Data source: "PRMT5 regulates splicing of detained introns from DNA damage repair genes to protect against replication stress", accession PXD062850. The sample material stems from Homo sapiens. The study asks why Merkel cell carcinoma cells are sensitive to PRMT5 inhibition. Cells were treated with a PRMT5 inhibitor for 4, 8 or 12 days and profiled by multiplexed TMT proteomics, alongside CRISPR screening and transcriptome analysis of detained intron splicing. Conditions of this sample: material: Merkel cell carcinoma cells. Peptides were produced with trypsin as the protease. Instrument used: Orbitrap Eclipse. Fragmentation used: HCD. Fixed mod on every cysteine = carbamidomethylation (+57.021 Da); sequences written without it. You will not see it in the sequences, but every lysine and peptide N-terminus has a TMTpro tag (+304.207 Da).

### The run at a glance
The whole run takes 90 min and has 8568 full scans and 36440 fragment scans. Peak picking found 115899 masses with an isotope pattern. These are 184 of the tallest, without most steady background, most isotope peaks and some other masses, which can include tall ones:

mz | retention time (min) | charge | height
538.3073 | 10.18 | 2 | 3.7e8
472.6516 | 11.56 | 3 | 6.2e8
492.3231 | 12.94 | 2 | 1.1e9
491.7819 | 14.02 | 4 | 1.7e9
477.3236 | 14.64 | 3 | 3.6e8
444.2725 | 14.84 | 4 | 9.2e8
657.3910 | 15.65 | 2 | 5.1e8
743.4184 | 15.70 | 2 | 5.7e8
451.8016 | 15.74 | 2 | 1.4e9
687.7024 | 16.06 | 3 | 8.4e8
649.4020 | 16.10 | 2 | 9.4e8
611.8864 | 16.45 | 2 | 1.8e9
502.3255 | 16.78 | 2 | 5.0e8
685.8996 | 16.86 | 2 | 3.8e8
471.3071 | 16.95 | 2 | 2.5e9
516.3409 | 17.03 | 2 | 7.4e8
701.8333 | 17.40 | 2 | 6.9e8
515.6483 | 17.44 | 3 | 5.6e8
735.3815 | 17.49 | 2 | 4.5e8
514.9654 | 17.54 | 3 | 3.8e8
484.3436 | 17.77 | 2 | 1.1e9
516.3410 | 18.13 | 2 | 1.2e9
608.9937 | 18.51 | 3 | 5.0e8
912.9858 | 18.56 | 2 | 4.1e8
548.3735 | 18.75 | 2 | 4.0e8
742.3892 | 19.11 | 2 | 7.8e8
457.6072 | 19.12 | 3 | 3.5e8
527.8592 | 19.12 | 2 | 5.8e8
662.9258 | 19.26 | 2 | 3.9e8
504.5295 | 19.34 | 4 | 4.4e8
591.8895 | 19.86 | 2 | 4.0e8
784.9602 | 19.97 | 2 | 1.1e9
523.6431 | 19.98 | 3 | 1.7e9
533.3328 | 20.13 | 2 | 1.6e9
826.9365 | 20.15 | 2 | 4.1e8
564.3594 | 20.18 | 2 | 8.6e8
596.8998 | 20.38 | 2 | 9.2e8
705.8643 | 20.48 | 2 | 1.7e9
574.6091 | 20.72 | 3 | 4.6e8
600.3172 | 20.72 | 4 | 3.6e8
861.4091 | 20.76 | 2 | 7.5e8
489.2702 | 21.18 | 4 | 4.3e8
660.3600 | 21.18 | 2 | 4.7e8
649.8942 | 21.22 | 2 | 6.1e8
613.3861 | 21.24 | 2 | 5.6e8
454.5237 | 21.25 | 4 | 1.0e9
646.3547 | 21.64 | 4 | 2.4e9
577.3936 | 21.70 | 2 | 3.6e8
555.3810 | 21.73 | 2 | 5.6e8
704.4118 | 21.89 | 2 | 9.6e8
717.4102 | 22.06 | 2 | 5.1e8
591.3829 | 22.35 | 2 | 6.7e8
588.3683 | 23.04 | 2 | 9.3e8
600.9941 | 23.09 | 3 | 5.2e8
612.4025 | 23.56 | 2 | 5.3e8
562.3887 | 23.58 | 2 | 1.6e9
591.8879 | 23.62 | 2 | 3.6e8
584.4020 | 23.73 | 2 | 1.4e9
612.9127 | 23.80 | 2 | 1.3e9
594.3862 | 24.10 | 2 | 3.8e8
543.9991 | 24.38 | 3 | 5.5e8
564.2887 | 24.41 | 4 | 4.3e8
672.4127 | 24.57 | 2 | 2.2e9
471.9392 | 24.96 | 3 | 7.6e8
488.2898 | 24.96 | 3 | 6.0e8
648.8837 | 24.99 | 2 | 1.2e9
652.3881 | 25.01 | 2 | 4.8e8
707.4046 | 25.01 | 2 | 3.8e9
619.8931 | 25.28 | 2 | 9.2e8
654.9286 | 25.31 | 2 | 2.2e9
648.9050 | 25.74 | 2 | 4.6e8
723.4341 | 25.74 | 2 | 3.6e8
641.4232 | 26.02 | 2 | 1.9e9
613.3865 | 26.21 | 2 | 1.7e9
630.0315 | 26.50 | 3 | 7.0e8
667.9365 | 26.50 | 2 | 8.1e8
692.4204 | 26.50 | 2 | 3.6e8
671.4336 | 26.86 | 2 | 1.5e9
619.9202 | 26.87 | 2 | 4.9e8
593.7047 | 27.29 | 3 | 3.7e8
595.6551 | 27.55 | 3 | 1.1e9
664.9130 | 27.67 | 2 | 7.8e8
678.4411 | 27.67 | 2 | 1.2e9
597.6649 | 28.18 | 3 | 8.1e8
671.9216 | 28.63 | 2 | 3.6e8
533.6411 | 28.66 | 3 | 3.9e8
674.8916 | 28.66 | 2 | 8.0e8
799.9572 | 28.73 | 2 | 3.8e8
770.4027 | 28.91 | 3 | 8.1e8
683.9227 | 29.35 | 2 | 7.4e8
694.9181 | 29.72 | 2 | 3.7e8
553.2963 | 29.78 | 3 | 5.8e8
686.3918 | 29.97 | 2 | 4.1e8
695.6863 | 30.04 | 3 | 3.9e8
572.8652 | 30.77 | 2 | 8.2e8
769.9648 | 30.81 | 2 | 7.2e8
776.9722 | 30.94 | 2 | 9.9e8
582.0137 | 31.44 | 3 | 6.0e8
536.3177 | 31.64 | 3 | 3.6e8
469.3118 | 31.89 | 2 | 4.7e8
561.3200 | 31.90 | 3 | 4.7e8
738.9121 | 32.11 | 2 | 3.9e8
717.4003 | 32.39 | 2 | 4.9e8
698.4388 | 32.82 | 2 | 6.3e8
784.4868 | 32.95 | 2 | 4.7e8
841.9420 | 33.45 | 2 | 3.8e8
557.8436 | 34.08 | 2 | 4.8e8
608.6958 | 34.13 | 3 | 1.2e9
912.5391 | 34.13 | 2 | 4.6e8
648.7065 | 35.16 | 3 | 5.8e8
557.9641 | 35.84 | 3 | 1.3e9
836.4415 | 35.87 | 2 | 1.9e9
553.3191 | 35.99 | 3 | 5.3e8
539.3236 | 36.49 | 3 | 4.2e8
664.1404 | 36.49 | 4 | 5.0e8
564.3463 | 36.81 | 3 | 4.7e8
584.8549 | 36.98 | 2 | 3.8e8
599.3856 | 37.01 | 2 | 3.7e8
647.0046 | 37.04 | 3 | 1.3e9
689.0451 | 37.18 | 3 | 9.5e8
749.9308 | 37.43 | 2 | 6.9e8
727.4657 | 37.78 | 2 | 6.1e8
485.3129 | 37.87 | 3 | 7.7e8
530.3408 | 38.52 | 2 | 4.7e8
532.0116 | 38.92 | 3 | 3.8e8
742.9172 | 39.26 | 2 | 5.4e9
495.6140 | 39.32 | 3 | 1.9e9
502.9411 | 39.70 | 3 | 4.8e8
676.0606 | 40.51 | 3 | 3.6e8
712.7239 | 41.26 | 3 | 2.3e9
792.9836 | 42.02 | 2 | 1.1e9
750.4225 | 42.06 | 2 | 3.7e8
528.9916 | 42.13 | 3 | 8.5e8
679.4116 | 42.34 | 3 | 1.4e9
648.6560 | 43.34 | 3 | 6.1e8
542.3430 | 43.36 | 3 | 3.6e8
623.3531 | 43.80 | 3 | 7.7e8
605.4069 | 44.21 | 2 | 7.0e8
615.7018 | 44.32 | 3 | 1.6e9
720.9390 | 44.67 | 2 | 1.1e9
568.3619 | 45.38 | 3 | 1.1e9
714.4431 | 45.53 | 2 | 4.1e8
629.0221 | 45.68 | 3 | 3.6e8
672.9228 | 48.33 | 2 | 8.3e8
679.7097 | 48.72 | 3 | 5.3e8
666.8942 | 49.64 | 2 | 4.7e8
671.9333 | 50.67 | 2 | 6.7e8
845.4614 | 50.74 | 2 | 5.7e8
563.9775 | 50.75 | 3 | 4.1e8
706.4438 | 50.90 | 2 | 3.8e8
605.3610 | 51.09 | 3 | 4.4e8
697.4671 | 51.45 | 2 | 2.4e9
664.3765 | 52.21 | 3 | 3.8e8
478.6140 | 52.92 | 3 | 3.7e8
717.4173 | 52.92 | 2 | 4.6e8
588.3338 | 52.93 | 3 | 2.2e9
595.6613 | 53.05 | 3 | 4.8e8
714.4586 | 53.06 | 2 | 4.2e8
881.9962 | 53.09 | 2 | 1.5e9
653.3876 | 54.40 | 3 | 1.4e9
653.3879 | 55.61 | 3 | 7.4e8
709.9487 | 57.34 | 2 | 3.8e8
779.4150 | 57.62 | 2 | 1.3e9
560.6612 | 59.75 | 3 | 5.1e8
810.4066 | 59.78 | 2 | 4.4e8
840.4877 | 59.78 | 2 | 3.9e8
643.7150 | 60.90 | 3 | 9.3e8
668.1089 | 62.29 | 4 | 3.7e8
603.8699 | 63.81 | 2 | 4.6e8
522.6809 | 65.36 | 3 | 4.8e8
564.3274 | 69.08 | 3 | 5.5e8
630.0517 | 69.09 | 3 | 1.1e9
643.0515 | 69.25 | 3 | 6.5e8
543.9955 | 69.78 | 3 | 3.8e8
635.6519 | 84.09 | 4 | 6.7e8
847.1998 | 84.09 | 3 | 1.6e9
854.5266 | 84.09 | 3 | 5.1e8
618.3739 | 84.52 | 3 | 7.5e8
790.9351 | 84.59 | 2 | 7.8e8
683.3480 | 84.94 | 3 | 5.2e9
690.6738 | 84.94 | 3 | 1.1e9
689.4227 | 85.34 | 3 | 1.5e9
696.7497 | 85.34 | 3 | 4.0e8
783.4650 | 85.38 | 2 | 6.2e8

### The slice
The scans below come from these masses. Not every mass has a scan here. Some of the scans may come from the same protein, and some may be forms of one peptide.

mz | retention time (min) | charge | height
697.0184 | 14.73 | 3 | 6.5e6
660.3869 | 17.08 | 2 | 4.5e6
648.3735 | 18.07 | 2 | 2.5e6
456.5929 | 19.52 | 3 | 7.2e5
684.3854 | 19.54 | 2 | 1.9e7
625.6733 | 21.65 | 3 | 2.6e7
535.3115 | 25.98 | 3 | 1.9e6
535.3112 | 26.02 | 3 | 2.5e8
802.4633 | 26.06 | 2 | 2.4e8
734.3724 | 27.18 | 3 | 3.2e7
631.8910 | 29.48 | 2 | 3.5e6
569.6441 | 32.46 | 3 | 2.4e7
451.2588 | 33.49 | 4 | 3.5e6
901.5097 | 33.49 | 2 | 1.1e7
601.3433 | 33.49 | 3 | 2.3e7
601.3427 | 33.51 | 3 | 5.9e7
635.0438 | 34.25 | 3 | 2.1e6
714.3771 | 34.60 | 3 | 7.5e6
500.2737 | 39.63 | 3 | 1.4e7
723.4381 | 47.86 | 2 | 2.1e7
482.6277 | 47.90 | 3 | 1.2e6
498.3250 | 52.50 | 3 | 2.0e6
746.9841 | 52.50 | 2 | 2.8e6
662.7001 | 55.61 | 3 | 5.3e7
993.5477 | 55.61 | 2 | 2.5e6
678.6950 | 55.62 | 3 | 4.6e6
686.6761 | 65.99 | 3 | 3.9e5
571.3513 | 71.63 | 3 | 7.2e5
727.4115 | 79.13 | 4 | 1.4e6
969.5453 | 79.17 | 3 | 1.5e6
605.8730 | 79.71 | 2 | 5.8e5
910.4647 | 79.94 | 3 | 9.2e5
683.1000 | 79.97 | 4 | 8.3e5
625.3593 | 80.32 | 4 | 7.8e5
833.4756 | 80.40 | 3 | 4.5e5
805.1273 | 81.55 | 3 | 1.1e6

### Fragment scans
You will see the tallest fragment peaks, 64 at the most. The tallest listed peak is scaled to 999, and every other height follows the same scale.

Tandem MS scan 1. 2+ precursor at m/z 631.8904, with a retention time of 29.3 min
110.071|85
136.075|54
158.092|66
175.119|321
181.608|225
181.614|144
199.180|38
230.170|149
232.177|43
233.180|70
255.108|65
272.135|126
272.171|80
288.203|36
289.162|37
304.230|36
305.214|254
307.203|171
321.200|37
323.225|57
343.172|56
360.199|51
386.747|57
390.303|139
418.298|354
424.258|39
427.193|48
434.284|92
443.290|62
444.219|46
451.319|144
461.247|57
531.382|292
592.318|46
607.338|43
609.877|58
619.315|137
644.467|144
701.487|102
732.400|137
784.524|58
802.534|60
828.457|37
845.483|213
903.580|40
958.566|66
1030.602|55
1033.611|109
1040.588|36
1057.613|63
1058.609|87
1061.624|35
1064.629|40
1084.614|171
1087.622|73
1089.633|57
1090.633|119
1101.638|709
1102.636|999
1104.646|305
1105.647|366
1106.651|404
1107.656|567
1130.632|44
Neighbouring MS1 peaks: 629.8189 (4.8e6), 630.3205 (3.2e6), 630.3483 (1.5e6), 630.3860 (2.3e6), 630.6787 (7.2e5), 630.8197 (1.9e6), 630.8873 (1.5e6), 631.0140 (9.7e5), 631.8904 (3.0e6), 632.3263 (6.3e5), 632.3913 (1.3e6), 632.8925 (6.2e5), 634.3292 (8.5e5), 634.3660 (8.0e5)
Best match: LLLGTTANR [99%]
Fragment matches:
y1-NH3+	158.09
y1+	175.12
y2-NH3+	272.14
y2+	289.16
intact tag	305.21
y3-NH3+	343.17
y3+	360.20
a1+	390.30
b1+	418.30
y4-NH3+	444.22
y4+	461.25
b2+	531.38
y6+	619.32
b3+	644.47
b4+	701.49
y7+	732.40
b5-H2O+	784.52
b5+	802.53
y8-NH3+	828.46
y8+	845.48
b6+	903.58

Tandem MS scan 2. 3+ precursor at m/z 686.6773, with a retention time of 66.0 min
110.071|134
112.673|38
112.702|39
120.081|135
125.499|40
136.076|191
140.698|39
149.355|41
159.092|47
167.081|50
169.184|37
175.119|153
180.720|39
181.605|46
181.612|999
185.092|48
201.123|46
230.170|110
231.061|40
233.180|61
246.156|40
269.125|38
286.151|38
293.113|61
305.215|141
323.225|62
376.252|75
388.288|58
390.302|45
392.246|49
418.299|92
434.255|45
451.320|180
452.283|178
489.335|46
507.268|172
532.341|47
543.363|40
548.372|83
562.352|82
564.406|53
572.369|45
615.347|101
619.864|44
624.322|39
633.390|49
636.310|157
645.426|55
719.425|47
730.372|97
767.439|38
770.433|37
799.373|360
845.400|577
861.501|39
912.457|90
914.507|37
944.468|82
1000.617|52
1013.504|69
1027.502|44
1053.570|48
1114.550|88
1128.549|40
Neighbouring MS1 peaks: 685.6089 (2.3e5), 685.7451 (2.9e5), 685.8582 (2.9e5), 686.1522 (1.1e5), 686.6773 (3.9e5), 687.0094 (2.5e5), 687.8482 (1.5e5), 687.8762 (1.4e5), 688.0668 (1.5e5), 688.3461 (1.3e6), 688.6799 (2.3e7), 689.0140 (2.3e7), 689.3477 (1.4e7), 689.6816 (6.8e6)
Best match: FYDDVTTLYEGFQR [99%]
Fragment matches:
imm F	120.08
imm Y	136.08
y1+	175.12
internal VT	201.12
internal DD	231.06
y2-NH3+	286.15
internal YE	293.11
intact tag	305.22
b1+	452.28
y4+	507.27
b2+	615.35
y5+	636.31
b3+	730.37
y6+	799.37
b4+	845.40
y7+	912.46
b5+	944.47
y8+	1013.50
b6-H2O+	1027.50
y9+	1114.55
b7-H2O+	1128.55

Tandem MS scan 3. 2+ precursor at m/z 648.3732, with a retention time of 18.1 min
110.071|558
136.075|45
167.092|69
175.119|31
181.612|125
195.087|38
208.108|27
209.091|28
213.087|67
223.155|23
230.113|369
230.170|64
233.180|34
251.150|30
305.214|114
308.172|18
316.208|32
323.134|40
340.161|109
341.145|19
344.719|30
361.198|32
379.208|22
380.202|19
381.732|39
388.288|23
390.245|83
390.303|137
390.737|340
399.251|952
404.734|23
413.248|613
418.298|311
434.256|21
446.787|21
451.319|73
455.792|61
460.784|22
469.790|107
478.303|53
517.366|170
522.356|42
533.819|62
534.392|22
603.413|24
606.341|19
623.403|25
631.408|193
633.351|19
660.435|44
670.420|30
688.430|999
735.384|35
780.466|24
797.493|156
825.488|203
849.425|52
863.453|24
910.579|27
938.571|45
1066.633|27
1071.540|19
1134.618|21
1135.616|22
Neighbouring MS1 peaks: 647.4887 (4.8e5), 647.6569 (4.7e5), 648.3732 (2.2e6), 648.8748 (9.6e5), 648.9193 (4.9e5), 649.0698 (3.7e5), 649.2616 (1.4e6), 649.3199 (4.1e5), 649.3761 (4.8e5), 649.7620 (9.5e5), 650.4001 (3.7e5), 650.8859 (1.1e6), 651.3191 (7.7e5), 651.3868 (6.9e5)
Best match: IVNGHLQPN [99%]
Fragment matches:
imm H	110.07
internal GH-CO	167.09
internal GH	195.09
y2-NH3+	213.09
internal HL-CO	223.16
y2+	230.11
internal HL	251.15
intact tag	305.21
internal GHL	308.17
y3-H2O+	340.16
y3-NH3+	341.15
internal HLQ	379.21
a1+	390.30
b5-NH3++	404.73
b5++	413.25
b1+	418.30
b6-H2O++	460.78
b6++	469.79
b2+	517.37
b7++	533.82
a3+	603.41
b3+	631.41
a4+	660.44
b4-H2O+	670.42
b4+	688.43
a5+	797.49
b5+	825.49
a6+	910.58
b6+	938.57
b7+	1066.63

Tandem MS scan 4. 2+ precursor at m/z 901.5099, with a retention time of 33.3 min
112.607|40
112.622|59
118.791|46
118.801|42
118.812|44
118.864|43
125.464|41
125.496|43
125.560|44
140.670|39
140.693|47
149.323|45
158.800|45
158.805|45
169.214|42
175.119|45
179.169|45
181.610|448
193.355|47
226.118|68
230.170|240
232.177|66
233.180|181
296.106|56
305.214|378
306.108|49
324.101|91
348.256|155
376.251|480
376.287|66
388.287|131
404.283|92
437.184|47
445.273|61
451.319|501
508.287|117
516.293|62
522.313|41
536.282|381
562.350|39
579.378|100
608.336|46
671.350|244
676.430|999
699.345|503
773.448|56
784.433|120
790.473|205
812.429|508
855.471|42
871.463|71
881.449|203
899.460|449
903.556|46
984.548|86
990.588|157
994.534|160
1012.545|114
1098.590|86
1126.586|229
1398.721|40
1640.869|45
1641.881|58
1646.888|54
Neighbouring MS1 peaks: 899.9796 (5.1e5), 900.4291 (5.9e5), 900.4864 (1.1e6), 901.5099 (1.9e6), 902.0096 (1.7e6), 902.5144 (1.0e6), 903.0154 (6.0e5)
Best match: ACYLSINPQK [99%]
Fragment matches:
internal PQ	226.12
internal CY-CO	296.11
intact tag	305.21
internal CY	324.10
a1+	348.26
b1+	376.25
internal CYL	437.18
y1+	451.32
a2+	508.29
b2+	536.28
y2-NH3+	562.35
y2+	579.38
a3+	671.35
y3+	676.43
b3+	699.35
y4-NH3+	773.45
a4+	784.43
y4+	790.47
b4+	812.43
a5+	871.46
b5-H2O+	881.45
b5+	899.46
y5+	903.56
a6+	984.55
y6+	990.59
b6-H2O+	994.53
b6+	1012.55
a7+	1098.59
b7+	1126.59

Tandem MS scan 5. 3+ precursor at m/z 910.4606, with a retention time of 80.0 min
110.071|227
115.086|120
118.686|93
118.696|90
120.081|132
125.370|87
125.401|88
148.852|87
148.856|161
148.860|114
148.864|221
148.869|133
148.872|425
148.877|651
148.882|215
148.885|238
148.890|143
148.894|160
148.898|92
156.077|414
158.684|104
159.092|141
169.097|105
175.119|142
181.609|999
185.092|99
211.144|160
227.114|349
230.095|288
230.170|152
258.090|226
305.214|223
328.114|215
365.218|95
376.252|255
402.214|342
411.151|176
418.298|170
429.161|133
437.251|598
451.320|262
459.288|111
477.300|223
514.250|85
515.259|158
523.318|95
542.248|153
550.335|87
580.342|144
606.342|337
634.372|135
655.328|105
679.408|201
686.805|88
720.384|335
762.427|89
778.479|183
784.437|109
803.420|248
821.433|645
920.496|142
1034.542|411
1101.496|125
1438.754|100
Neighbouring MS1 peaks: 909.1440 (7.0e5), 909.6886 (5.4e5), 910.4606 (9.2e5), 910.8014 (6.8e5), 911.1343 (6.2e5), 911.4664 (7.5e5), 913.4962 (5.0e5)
Best match: ATENTVNPCPDDTLISFLPLAH [99%]
Fragment matches:
imm H	110.07
imm F	120.08
y1+	156.08
y2+	227.11
intact tag	305.21
internal PDD	328.11
b1+	376.25
internal PDDT	429.16
y4+	437.25
b2-H2O+	459.29
b2+	477.30
internal PDDTL	542.25
y5+	550.34
b3+	606.34
internal PDDTLI	655.33
b4+	720.38
y7+	784.44
b5-H2O+	803.42
b5+	821.43
b6+	920.50
b7+	1034.54
y13+	1438.75

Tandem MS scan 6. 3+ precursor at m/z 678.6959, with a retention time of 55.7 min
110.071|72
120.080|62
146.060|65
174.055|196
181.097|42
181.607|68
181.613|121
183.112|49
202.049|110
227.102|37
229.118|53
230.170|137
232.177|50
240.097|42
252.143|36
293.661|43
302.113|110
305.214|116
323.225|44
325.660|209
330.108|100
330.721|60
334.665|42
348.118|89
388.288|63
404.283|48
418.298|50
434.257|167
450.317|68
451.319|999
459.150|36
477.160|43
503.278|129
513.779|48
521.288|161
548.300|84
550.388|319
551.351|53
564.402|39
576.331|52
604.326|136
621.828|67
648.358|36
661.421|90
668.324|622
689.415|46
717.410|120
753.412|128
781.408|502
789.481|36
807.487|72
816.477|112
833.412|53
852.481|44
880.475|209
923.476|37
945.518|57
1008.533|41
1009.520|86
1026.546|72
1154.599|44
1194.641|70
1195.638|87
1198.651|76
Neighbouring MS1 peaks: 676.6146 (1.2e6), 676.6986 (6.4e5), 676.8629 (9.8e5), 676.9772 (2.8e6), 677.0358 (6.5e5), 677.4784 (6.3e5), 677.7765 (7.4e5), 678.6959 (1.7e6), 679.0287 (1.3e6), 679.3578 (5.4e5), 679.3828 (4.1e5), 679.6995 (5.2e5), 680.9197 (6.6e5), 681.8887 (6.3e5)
Best match: ESM(ox)LVEW(diox)EQVK [90%]
Fragment matches:
internal VE	229.12
intact tag	305.21
internal EW(diox)-H2O	330.11
internal EW(diox)	348.12
b1+	434.26
y1+	451.32
internal EW(diox)E-H2O	459.15
internal EW(diox)E	477.16
b2-H2O+	503.28
b2+	521.29
y2+	550.39
b3-CH4SO+	604.33
y3-NH3+	661.42
b3+	668.32
b4-CH4SO+	717.41
a4+	753.41
b4+	781.41
y4-H2O+	789.48
y4+	807.49
b5-CH4SO+	816.48
a5+	852.48
b5+	880.48
b6-CH4SO+	945.52
y5-NH3+	1008.53
b6+	1009.52
y6+	1154.60

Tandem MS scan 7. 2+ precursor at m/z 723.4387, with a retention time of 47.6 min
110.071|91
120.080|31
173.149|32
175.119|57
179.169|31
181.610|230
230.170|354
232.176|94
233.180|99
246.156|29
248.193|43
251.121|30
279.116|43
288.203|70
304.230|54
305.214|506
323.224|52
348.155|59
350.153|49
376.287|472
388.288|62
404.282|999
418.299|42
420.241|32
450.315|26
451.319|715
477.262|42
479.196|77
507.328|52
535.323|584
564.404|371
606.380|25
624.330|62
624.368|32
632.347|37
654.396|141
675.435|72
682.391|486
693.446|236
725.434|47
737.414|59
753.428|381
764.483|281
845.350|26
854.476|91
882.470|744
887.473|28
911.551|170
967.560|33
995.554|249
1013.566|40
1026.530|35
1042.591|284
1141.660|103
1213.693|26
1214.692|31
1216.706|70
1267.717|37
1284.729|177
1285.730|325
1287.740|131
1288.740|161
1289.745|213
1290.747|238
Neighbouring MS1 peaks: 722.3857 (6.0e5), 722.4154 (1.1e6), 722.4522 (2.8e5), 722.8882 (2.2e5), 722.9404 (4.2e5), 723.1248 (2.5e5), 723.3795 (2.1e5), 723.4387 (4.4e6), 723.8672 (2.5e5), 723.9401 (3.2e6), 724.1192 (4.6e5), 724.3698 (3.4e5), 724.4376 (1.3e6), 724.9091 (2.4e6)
Best match: VMFAEIK [99%]
Fragment matches:
imm F	120.08
internal MF-CO	251.12
internal MF	279.12
intact tag	305.21
internal FAE	348.16
internal MFA	350.15
a1+	376.29
b1+	404.28
y1+	451.32
internal MFAE	479.20
a2+	507.33
b2+	535.32
y2+	564.40
a3+	654.40
y3-H2O+	675.44
b3+	682.39
y3+	693.45
a4+	725.43
b4+	753.43
y4+	764.48
a5+	854.48
b5+	882.47
y5+	911.55
a6+	967.56
b6+	995.55
y6+	1042.59

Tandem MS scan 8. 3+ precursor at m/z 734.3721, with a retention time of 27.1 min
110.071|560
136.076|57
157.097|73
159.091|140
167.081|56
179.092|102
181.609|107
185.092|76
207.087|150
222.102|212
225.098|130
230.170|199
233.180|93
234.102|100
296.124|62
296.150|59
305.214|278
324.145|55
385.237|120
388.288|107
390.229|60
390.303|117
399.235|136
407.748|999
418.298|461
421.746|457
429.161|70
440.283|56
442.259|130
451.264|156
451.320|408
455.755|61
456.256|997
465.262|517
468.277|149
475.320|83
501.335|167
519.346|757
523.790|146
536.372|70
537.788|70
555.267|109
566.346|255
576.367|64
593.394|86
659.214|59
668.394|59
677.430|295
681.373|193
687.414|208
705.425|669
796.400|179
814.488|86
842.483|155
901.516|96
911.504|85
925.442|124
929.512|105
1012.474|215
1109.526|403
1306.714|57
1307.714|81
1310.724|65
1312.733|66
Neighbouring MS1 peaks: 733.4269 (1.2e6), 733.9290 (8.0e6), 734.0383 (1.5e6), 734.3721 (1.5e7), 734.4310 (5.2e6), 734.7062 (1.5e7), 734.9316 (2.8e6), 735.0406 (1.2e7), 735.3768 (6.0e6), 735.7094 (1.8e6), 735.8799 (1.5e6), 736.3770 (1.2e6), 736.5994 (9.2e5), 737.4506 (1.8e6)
Best match: LTWHSYPSEDDDK [99%]
Fragment matches:
imm H	110.07
imm Y	136.08
internal PS-CO	157.10
imm W	159.09
internal PS-H2O	167.08
internal PS	185.09
internal HS-H2O	207.09
internal HS	225.10
internal WH-CO	296.15
intact tag	305.21
internal WH	324.15
a1+	390.30
b1+	418.30
b4++	421.75
internal PSED	429.16
y1+	451.32
b5-H2O++	456.26
b5++	465.26
b2-H2O+	501.34
b2+	519.35
b6-H2O++	537.79
y7++	555.27
y2+	566.35
internal PSEDDD	659.21
a3+	677.43
y3+	681.37
b3-H2O+	687.41
b3+	705.43
y4+	796.40
a4+	814.49
b4+	842.48
a5+	901.52
b5-H2O+	911.50
y5+	925.44
b5+	929.51
y6+	1012.47
y7+	1109.53

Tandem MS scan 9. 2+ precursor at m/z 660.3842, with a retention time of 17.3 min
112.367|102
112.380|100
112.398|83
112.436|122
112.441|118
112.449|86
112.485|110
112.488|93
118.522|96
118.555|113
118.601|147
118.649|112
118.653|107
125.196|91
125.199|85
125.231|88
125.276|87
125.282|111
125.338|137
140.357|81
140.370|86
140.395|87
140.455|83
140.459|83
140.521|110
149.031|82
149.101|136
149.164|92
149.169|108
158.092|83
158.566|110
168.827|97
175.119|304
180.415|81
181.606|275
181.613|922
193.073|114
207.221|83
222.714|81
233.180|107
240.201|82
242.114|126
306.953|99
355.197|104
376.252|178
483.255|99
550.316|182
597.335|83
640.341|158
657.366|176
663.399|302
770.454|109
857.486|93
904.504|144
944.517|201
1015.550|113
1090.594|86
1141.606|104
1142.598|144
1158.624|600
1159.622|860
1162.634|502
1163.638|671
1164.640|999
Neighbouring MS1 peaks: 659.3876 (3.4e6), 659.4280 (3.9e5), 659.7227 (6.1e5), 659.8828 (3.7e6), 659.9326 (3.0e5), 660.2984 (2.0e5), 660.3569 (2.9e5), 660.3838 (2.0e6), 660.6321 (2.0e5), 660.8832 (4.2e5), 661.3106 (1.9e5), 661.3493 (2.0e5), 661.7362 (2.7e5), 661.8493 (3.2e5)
Best match: ASSLPGSLQR [99%]
Fragment matches:
y1-NH3+	158.09
y1+	175.12
b1+	376.25
b3+	550.32
y6-NH3+	640.34
y6+	657.37
b4+	663.40
y7+	770.45
y8+	857.49
b7+	904.50
y9+	944.52

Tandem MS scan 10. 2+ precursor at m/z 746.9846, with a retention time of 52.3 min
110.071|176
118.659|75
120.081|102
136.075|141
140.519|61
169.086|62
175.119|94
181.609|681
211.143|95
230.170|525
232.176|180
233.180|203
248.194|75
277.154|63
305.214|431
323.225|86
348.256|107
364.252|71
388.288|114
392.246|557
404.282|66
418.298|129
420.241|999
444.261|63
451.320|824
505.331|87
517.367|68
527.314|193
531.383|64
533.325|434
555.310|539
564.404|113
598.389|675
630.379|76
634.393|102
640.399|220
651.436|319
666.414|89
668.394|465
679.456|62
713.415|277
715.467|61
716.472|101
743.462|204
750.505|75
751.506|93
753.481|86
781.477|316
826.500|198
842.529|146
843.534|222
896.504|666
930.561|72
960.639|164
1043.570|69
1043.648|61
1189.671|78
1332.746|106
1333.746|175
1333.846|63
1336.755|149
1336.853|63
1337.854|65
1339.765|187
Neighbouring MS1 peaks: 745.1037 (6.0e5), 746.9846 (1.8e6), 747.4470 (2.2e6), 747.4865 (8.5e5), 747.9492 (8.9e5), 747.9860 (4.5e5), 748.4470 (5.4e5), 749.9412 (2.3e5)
Best match: DLPLVSIK [99%]
Fragment matches:
intact tag	305.21
a1+	392.25
b1+	420.24
y1+	451.32
a2+	505.33
b2+	533.33
y2+	564.40
b3+	630.38
y3+	651.44
a4+	715.47
b4+	743.46
y4+	750.51
b5+	842.53
y6+	960.64
Likely interfering peptide: SYLLDFK, charge 2, m/z 747.45; its peaks: b2+ 555.31, y2+ 598.39, b3+ 668.39, y3+ 713.42, b4+ 781.48, y4+ 826.50, b5+ 896.50, b6+ 1043.57

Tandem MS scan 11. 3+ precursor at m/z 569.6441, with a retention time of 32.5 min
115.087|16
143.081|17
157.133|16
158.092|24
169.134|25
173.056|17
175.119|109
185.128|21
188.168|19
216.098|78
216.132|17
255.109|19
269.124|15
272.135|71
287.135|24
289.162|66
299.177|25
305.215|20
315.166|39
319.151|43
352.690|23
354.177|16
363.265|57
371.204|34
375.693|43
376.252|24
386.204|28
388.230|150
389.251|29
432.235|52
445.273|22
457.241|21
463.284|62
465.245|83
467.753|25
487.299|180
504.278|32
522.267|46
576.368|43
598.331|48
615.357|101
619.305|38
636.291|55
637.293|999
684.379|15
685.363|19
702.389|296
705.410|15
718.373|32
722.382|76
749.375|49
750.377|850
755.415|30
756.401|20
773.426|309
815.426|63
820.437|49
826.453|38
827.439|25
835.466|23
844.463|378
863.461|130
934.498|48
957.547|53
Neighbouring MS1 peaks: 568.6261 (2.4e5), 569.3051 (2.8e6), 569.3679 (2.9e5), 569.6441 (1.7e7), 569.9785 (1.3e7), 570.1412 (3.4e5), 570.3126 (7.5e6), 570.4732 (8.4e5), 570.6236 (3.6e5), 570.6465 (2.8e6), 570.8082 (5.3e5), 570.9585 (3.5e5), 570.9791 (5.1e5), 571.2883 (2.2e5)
Best match: CGDLLAASQVVNR [99%]
Fragment matches:
internal AA-CO	115.09
internal AA	143.08
internal LA-CO	157.13
y1-NH3+	158.09
internal GD	173.06
y1+	175.12
internal LA	185.13
internal SQ	216.10
internal ASQ-H2O	269.12
y2-NH3+	272.14
internal ASQ	287.14
y2+	289.16
intact tag	305.22
internal SQV	315.17
y3-NH3+	371.20
internal ASQV	386.20
y3+	388.23
b1+	465.25
y4+	487.30
b2+	522.27
y5-NH3+	598.33
y5+	615.36
b3+	637.29
y6-H2O+	684.38
y6-NH3+	685.36
y6+	702.39
a4+	722.38
b4+	750.38
y7-H2O+	755.42
y7-NH3+	756.40
y7+	773.43
y8-H2O+	826.45
y8-NH3+	827.44
a5+	835.47
y8+	844.46
b5+	863.46
b6+	934.50
y9+	957.55
Likely interfering peptide: ASLEDAPVDDLTR, charge 3, m/z 569.30; its peaks: y3+ 389.25, b2+ 463.28, y4+ 504.28, b3+ 576.37, y5+ 619.31, b4+ 705.41, y6+ 718.37, y7+ 815.43, b5+ 820.44

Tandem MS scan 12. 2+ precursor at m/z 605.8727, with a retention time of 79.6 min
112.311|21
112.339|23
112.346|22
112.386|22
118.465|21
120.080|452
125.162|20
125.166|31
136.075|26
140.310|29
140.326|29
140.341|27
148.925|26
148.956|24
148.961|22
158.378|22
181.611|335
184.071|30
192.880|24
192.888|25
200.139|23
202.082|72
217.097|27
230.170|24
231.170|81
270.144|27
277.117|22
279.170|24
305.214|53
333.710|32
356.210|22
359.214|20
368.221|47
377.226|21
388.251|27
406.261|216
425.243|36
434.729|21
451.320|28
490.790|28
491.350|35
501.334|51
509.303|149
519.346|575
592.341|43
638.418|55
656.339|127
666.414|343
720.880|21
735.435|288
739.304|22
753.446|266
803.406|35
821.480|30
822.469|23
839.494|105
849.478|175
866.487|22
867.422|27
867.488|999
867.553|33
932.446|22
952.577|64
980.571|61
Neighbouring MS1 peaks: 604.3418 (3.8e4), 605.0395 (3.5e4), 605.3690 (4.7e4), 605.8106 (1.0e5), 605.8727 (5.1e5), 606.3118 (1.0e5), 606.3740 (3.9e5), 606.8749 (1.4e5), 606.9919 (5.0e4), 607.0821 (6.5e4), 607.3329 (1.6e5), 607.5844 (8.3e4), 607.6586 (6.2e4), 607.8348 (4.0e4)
Best match: TLFSNIVL [99%]
Fragment matches:
imm F	120.08
internal SN-H2O	184.07
internal SN	202.08
y2+	231.17
intact tag	305.21
b1+	406.26
a2+	491.35
b2-H2O+	501.33
b2+	519.35
a3+	638.42
b3+	666.41
b4-H2O+	735.44
b4+	753.45
a5+	839.49
b5-H2O+	849.48
b5+	867.49
a6+	952.58
b6+	980.57

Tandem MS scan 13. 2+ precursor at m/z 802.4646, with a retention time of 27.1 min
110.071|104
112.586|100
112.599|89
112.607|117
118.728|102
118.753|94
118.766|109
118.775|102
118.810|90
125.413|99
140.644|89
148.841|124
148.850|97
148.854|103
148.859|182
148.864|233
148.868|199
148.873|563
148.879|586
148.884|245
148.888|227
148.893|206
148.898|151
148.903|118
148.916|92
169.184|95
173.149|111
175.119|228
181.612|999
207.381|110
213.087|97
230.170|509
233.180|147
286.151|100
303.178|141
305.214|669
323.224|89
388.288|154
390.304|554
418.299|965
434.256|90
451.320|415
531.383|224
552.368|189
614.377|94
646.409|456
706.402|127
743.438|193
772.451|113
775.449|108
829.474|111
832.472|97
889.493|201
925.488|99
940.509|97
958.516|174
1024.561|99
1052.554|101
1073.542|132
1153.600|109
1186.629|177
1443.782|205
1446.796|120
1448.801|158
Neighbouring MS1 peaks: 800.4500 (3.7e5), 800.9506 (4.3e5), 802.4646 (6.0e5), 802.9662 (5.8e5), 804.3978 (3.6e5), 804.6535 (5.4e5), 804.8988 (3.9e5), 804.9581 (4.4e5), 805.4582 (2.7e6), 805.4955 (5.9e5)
Best match: IIDEGGYTK [99%]
Fragment matches:
intact tag	305.21
a1+	390.30
b1+	418.30
y1+	451.32
b2+	531.38
y2+	552.37
b3+	646.41
y4+	772.45
b4+	775.45
y5+	829.47
b5+	832.47
b6+	889.49
y6-H2O+	940.51
y6+	958.52
a7+	1024.56
b7+	1052.55
y7+	1073.54
b8+	1153.60
y8+	1186.63

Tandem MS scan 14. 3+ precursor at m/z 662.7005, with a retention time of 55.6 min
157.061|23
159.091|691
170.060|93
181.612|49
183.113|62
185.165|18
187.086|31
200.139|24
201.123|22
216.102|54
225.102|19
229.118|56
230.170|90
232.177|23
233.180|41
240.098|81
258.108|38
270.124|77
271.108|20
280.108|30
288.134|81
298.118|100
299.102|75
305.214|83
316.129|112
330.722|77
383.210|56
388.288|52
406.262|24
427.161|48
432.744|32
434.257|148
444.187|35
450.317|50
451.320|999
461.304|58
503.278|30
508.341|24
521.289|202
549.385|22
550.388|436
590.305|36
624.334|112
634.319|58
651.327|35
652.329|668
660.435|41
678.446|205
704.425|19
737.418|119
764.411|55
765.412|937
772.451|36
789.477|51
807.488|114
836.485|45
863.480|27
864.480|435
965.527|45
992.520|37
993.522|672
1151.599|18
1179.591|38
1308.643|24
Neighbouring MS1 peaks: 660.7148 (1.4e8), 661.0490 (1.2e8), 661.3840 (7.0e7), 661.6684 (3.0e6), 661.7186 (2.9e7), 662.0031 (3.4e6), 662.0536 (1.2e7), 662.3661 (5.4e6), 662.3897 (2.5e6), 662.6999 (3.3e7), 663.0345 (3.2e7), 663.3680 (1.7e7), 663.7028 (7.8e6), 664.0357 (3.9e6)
Relative to scan 6, this peptide measures about 47.99 Da lighter. Shared peaks include that scan's b1+, b2+, y1+, y2+ and y4+.
Best match: ESMLVEWEQVK [99%]
Fragment matches:
imm W	159.09
internal VE-CO	201.12
internal VE	229.12
internal EQ-H2O	240.10
internal EQ	258.11
internal EW-CO	288.13
internal EW-H2O	298.12
intact tag	305.21
internal EW	316.13
a1+	406.26
b1+	434.26
internal WEQ	444.19
y1+	451.32
b2-H2O+	503.28
b2+	521.29
y2+	550.39
a3+	624.33
b3-H2O+	634.32
b3+	652.33
y3-H2O+	660.44
y3+	678.45
a4+	737.42
b4+	765.41
y4-H2O+	789.48
y4+	807.49
a5+	836.49
b5+	864.48
a6+	965.53
b6+	993.52
b8+	1308.64

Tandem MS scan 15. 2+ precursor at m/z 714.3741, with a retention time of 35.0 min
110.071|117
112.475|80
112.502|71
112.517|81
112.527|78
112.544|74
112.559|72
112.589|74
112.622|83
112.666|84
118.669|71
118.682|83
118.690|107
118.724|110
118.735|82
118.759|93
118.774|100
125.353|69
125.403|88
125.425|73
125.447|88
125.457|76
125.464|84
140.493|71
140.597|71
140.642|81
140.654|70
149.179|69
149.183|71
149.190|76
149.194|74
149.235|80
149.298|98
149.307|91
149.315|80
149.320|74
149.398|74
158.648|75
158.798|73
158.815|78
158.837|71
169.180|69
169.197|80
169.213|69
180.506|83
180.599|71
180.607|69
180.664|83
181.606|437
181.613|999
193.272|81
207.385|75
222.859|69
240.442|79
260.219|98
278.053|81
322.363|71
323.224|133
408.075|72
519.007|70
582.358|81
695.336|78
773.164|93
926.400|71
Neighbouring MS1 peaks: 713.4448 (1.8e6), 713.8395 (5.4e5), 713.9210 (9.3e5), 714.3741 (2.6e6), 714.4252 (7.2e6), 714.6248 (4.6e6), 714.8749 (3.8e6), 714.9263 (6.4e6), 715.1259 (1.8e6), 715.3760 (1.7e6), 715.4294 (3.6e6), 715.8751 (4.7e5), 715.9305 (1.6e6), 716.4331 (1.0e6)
Best match: unidentified

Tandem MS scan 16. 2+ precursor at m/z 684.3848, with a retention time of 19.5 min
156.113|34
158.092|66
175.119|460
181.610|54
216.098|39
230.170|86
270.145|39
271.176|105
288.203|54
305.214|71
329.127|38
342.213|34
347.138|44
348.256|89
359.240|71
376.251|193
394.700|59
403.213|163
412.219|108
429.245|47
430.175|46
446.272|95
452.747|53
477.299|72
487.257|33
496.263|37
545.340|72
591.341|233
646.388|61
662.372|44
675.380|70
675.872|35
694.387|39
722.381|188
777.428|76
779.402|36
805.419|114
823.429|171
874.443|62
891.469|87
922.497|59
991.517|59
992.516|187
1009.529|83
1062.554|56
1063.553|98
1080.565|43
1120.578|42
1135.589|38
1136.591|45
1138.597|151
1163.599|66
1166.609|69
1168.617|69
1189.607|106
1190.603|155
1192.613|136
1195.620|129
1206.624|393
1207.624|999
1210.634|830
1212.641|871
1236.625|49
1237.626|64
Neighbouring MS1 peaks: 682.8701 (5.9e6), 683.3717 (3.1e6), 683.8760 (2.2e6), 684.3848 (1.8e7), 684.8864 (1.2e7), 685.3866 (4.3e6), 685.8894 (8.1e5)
Best match: ATNMTVSAIR [99%]
Fragment matches:
y1-NH3+	158.09
y1+	175.12
y2-NH3+	271.18
y2+	288.20
intact tag	305.21
internal TNM-H2O	329.13
y3-NH3+	342.21
internal TNM	347.14
a1+	348.26
y3+	359.24
b1+	376.25
y4-NH3+	429.25
y4+	446.27
b2+	477.30
y5+	545.34
b3+	591.34
y6+	646.39
prec-H2O++	675.38
prec-NH3++	675.87
a4+	694.39
b4+	722.38
y7+	777.43
b5-H2O+	805.42
b5+	823.43
y8-NH3+	874.44
y8+	891.47
b6+	922.50
b7-H2O+	991.52
y9+	992.52
b7+	1009.53
b8-H2O+	1062.55
b8+	1080.57

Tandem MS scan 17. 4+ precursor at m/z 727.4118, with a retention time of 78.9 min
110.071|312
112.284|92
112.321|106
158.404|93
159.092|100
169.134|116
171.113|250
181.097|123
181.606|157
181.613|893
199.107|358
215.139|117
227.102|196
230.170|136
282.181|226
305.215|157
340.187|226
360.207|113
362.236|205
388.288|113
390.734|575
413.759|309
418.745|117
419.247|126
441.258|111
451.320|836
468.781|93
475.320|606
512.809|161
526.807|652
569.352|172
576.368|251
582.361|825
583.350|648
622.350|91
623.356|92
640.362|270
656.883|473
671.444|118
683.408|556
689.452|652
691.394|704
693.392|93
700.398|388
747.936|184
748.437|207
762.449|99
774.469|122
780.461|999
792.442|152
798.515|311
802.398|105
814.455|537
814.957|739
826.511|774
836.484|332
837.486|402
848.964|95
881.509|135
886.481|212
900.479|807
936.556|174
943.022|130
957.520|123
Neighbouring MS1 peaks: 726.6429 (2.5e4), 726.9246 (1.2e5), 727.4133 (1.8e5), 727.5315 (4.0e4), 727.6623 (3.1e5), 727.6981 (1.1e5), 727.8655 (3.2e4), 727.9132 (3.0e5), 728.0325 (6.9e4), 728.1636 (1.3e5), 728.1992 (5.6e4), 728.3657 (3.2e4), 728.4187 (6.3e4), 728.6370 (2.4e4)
Best match: GITLHPELFSIDN(deam)GLLTPTMK [98%]
Fragment matches:
imm H	110.07
internal GL	171.11
internal TP-H2O	181.10
internal TP	199.11
internal IT	215.14
internal PE	227.10
intact tag	305.22
internal PEL	340.19
b1+	362.24
y4++	390.73
b5++	413.76
y5++	441.26
y1+	451.32
b2+	475.32
b7++	526.81
b3+	576.37
y2+	582.36
b8++	583.35
y9++	640.36
b9++	656.88
b4-H2O+	671.44
y3+	683.41
b4+	689.45
b10-H2O++	691.39
b10++	700.40
b11-H2O++	747.94
b11-H2O++ 13C	748.44
y4-H2O+	762.45
y4+	780.46
a5+	798.52
b12++	814.46
b12++ 13C	814.96
b5+	826.51
y5+	881.51
b14++	900.48

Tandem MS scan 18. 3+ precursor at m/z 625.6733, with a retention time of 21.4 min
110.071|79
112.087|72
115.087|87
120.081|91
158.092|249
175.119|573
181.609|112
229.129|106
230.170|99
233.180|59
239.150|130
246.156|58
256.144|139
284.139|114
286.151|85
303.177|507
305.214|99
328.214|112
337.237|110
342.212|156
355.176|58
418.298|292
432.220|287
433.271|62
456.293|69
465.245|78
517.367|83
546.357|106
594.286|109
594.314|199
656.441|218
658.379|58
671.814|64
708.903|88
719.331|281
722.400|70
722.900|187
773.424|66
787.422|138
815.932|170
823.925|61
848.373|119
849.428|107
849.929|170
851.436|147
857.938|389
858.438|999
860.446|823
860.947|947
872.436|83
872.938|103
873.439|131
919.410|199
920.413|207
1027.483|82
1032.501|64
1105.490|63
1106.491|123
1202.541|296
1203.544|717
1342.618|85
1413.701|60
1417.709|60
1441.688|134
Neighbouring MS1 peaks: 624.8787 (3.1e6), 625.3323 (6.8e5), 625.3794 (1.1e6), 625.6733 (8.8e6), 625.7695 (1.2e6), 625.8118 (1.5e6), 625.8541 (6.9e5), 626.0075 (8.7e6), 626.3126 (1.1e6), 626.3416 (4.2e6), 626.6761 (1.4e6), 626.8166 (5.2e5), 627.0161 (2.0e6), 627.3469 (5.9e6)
Best match: IVRPWAEGTEEGAR [99%]
Fragment matches:
imm R-NH3	112.09
y1-NH3+	158.09
y1+	175.12
y2-NH3+	229.13
y2+	246.16
y3-NH3+	286.15
y3+	303.18
intact tag	305.21
b3++	337.24
internal PWA	355.18
b1+	418.30
y4+	432.22
b2+	517.37
b3-NH3+	656.44
y7+	719.33
b10++	722.40
y8+	848.37
y9+	919.41
y9+ 13C	920.41
y10+	1105.49
y11+	1202.54

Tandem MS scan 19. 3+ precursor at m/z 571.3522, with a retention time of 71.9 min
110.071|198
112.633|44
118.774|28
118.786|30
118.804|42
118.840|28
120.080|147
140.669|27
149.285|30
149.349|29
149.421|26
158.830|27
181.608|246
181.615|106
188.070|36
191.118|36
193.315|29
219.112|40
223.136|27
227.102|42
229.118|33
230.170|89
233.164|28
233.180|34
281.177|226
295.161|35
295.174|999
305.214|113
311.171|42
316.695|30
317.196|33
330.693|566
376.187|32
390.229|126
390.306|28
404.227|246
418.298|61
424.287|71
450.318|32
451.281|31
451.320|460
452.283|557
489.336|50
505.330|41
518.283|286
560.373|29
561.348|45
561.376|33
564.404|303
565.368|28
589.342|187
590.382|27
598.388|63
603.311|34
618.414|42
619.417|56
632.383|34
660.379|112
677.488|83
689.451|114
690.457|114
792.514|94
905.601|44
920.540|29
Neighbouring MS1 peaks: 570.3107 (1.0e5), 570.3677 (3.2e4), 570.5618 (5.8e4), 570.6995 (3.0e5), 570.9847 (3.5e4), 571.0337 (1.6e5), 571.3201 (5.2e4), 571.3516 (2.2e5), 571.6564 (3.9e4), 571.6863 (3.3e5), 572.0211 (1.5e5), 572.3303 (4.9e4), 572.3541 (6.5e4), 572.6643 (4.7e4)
Best match: FHAFLDLLK [99%]
Fragment matches:
imm H	110.07
imm F	120.08
internal AF-CO	191.12
internal AF	219.11
internal LD	229.12
b2++	295.17
intact tag	305.21
b3++	330.69
internal FLD	376.19
b4++	404.23
a1+	424.29
y1+	451.32
b1+	452.28
b6++	518.28
a2+	561.35
y2+	564.40
b2+	589.34
a3+	632.38
b3+	660.38
y3+	677.49
y4+	792.51
y5+	905.60
b5+	920.54

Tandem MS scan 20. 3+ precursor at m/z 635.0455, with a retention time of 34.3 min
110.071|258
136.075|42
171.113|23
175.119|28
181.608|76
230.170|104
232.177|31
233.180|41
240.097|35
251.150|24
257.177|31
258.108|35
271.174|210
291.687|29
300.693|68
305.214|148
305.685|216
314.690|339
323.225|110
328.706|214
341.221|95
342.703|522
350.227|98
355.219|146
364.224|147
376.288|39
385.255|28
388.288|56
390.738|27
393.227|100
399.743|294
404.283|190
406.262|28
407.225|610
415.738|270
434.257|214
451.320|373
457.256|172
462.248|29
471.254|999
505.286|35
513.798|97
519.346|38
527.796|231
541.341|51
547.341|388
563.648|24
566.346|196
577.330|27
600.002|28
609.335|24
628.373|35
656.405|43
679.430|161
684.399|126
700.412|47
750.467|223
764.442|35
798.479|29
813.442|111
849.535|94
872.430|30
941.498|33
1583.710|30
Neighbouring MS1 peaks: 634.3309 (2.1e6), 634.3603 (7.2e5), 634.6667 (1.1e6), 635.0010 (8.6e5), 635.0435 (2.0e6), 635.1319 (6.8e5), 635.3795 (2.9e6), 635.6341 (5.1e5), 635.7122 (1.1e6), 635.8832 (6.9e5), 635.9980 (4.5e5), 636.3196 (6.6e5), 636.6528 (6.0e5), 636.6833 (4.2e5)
Best match: ELHEQLVALDK [99%]
Fragment matches:
imm H	110.07
internal VA	171.11
internal EQ-H2O	240.10
internal LH	251.15
internal EQ	258.11
intact tag	305.21
b3++	342.70
a1+	406.26
b4++	407.23
b1+	434.26
y1+	451.32
b5-H2O++	462.25
b5++	471.25
a2+	519.35
b6++	527.80
b2+	547.34
y2+	566.35
b7++	577.33
a3+	656.41
y3+	679.43
b3+	684.40
y4+	750.47
b4+	813.44
y5+	849.54
b5+	941.50

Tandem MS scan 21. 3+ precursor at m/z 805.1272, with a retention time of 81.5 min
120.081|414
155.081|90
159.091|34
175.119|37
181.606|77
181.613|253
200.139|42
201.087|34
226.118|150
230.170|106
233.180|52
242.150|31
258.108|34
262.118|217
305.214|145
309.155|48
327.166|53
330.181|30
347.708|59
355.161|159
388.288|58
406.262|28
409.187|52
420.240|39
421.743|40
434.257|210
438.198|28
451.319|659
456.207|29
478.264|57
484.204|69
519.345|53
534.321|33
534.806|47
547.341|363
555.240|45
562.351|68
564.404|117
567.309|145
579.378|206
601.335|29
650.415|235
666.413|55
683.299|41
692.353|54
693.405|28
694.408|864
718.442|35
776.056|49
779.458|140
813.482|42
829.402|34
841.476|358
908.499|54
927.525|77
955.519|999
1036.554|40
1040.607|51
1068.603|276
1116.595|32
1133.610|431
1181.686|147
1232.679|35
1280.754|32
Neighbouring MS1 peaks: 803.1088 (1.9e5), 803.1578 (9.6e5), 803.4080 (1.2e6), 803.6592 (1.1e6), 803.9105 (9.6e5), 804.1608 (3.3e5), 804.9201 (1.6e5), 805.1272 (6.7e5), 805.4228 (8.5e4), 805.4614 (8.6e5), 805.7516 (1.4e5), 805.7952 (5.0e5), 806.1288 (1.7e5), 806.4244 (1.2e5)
Best match: EIFFNILVPGAEEAQK [99%]
Fragment matches:
imm F	120.08
internal PG	155.08
internal AE	201.09
internal PGA	226.12
internal GAE	258.11
internal FN	262.12
intact tag	305.21
internal PGAE	355.16
a1+	406.26
internal FFN	409.19
b1+	434.26
y1+	451.32
internal PGAEE	484.20
a2+	519.35
b2+	547.34
internal PGAEEA	555.24
y2-NH3+	562.35
y8++	567.31
y2+	579.38
y3+	650.42
a3+	666.41
b3+	694.41
y4+	779.46
a4+	813.48
b4+	841.48
y5+	908.50
a5+	927.53
b5+	955.52
y7+	1036.55
a6+	1040.61
b6+	1068.60
y8+	1133.61
b7+	1181.69
y9+	1232.68
b8+	1280.75

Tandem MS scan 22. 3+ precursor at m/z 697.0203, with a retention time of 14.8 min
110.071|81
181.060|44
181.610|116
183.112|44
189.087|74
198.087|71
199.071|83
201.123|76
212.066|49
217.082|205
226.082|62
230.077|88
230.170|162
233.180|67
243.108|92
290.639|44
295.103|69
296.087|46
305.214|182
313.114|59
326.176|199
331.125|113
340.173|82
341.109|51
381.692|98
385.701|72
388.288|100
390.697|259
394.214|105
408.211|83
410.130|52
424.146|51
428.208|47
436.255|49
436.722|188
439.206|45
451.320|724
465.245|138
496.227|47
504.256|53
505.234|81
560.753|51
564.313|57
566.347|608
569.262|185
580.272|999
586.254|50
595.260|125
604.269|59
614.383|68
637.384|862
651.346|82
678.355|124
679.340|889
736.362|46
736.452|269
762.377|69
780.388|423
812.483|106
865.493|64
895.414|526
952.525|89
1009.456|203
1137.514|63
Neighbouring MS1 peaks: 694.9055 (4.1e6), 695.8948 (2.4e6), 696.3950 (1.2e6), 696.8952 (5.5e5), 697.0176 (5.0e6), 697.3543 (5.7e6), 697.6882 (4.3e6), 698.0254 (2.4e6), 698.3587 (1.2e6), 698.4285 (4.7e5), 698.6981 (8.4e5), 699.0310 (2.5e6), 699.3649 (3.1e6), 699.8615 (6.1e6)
Best match: CDVTDNQSEVADK [99%]
Fragment matches:
internal VT-H2O	183.11
internal TD-CO	189.09
internal TD-H2O	199.07
internal VT	201.12
internal TD	217.08
internal DN	230.08
internal NQ	243.11
intact tag	305.21
internal TDN-H2O	313.11
internal TDN	331.13
y1+	451.32
b1+	465.25
y2+	566.35
b2+	580.27
y3+	637.38
a3+	651.35
b3+	679.34
y4+	736.45
b4-H2O+	762.38
b4+	780.39
y5+	865.49
b5+	895.41
y6+	952.53
b6+	1009.46
b7+	1137.51

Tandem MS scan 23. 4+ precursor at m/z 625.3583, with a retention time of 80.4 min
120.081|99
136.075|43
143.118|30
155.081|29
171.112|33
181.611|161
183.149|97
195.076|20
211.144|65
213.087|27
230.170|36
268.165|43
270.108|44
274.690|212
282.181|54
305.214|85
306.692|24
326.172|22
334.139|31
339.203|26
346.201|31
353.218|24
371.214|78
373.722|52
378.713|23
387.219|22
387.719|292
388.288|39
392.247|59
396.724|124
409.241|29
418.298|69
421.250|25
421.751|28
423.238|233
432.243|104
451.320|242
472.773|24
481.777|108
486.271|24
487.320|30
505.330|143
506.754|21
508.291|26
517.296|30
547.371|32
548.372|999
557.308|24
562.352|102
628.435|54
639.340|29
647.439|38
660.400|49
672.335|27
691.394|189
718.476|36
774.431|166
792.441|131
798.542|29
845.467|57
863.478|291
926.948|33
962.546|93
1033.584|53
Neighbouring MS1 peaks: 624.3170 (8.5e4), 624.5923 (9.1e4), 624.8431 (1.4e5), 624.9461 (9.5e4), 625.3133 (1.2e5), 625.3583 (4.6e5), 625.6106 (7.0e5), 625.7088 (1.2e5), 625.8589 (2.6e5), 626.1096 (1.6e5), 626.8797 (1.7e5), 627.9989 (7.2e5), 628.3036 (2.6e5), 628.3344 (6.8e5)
Best match: SLGETAVAFDFGPLAAVPK [99%]
Fragment matches:
imm F	120.08
internal LG-CO	143.12
internal GP	155.08
internal LG	171.11
internal PL-CO	183.15
internal PL	211.14
internal GPL	268.17
y2++	274.69
internal PLA	282.18
intact tag	305.21
internal AFD	334.14
internal GPLA	339.20
internal PLAA	353.22
b1+	392.25
y1+	451.32
b2-H2O+	487.32
b2+	505.33
y2+	548.37
b3+	562.35
y3+	647.44
b4+	691.39
y4+	718.48
b5-H2O+	774.43
b5+	792.44
b6-H2O+	845.47
b6+	863.48
b7+	962.55
b8+	1033.58

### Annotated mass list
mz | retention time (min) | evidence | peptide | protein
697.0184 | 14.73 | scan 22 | CDVTDNQSEVADK | NUP93
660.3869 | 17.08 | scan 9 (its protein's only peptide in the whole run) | ASSLPGSLQR | CLASP2 (rests on one peptide)
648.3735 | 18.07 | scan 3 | IVNGHLQPN | NUP93
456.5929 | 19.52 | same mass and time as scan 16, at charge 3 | ATNMTVSAIR | CPT2
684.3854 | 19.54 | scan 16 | ATNMTVSAIR | CPT2
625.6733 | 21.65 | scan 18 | IVRPWAEGTEEGAR | OS9
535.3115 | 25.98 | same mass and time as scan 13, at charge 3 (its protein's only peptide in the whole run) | IIDEGGYTK | TIGD1 (rests on one peptide)
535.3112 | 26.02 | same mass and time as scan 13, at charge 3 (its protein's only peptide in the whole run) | IIDEGGYTK | TIGD1 (rests on one peptide)
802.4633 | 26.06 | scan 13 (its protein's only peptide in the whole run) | IIDEGGYTK | TIGD1 (rests on one peptide)
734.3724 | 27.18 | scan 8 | LTWHSYPSEDDDK | CBX1
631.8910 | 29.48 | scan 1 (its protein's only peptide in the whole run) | LLLGTTANR | GMPPA (rests on one peptide)
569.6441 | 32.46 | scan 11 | CGDLLAASQVVNR | NUP93
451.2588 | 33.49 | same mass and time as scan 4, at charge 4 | ACYLSINPQK | ACTR1A (or a close relative)
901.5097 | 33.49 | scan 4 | ACYLSINPQK | ACTR1A (or a close relative)
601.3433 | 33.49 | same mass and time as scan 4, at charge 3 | ACYLSINPQK | ACTR1A (or a close relative)
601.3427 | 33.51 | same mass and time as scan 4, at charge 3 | ACYLSINPQK | ACTR1A (or a close relative)
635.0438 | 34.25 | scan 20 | ELHEQLVALDK | CPT2
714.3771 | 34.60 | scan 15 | unassigned | -
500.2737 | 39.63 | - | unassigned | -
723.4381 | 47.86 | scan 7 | VMFAEIK | MYEF2
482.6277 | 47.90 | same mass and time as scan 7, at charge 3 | VMFAEIK | MYEF2
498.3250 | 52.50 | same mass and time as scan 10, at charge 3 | DLPLVSIK | CEP78
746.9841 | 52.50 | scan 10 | DLPLVSIK | CEP78
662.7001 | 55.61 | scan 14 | ESMLVEWEQVK | NUP93
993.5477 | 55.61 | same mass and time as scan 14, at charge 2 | ESMLVEWEQVK | NUP93
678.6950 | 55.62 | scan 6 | ESM(ox)LVEW(diox)EQVK | NUP93
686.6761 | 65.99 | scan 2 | FYDDVTTLYEGFQR | ACSL1
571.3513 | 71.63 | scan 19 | FHAFLDLLK | CEP78
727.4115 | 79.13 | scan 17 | GITLHPELFSIDN(deam)GLLTPTMK | ACSL1
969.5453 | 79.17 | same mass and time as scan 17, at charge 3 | GITLHPELFSIDN(deam)GLLTPTMK | ACSL1
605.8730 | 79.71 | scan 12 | TLFSNIVL | ACTR1A
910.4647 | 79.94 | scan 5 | ATENTVNPCPDDTLISFLPLAH | ACSL1
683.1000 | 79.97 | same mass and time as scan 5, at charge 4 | ATENTVNPCPDDTLISFLPLAH | ACSL1
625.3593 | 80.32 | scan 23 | SLGETAVAFDFGPLAAVPK | NUP88
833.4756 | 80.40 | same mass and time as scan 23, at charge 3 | SLGETAVAFDFGPLAAVPK | NUP88
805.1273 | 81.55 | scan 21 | EIFFNILVPGAEEAQK | OS9

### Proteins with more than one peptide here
- Scans 2, 5 and 17: 3 peptides of Long-chain-fatty-acid--CoA ligase 1 (ACSL1, P33121). These scans cover residues 85-98, 303-324 and 655-675 of its 698 residues.
- Scans 3, 6, 11, 14 and 22: 4 peptides of Nuclear pore complex protein Nup93 (NUP93, Q8N1F7). These scans cover residues 131-141, 196-204, 328-340 and 397-409 of its 819 residues.
- Scans 4 and 12: 2 peptides of Alpha-centractin (ACTR1A, P61163). These scans cover residues 221-230 and 293-300 of its 376 residues. 1 of the peptides could also come from a close relative.
- Scans 10 and 19: 2 peptides of Centrosomal protein of 78 kDa (CEP78, Q5JTW2). These scans cover residues 67-74 and 531-539 of its 689 residues.
- Scans 16 and 20: 2 peptides of Carnitine O-palmitoyltransferase 2, mitochondrial (CPT2, P23786). These scans cover residues 94-104 and 152-161 of its 658 residues.
- Scans 18 and 21: 2 peptides of Protein OS-9 (OS9, Q13438). These scans cover residues 595-608 and 620-635 of its 667 residues.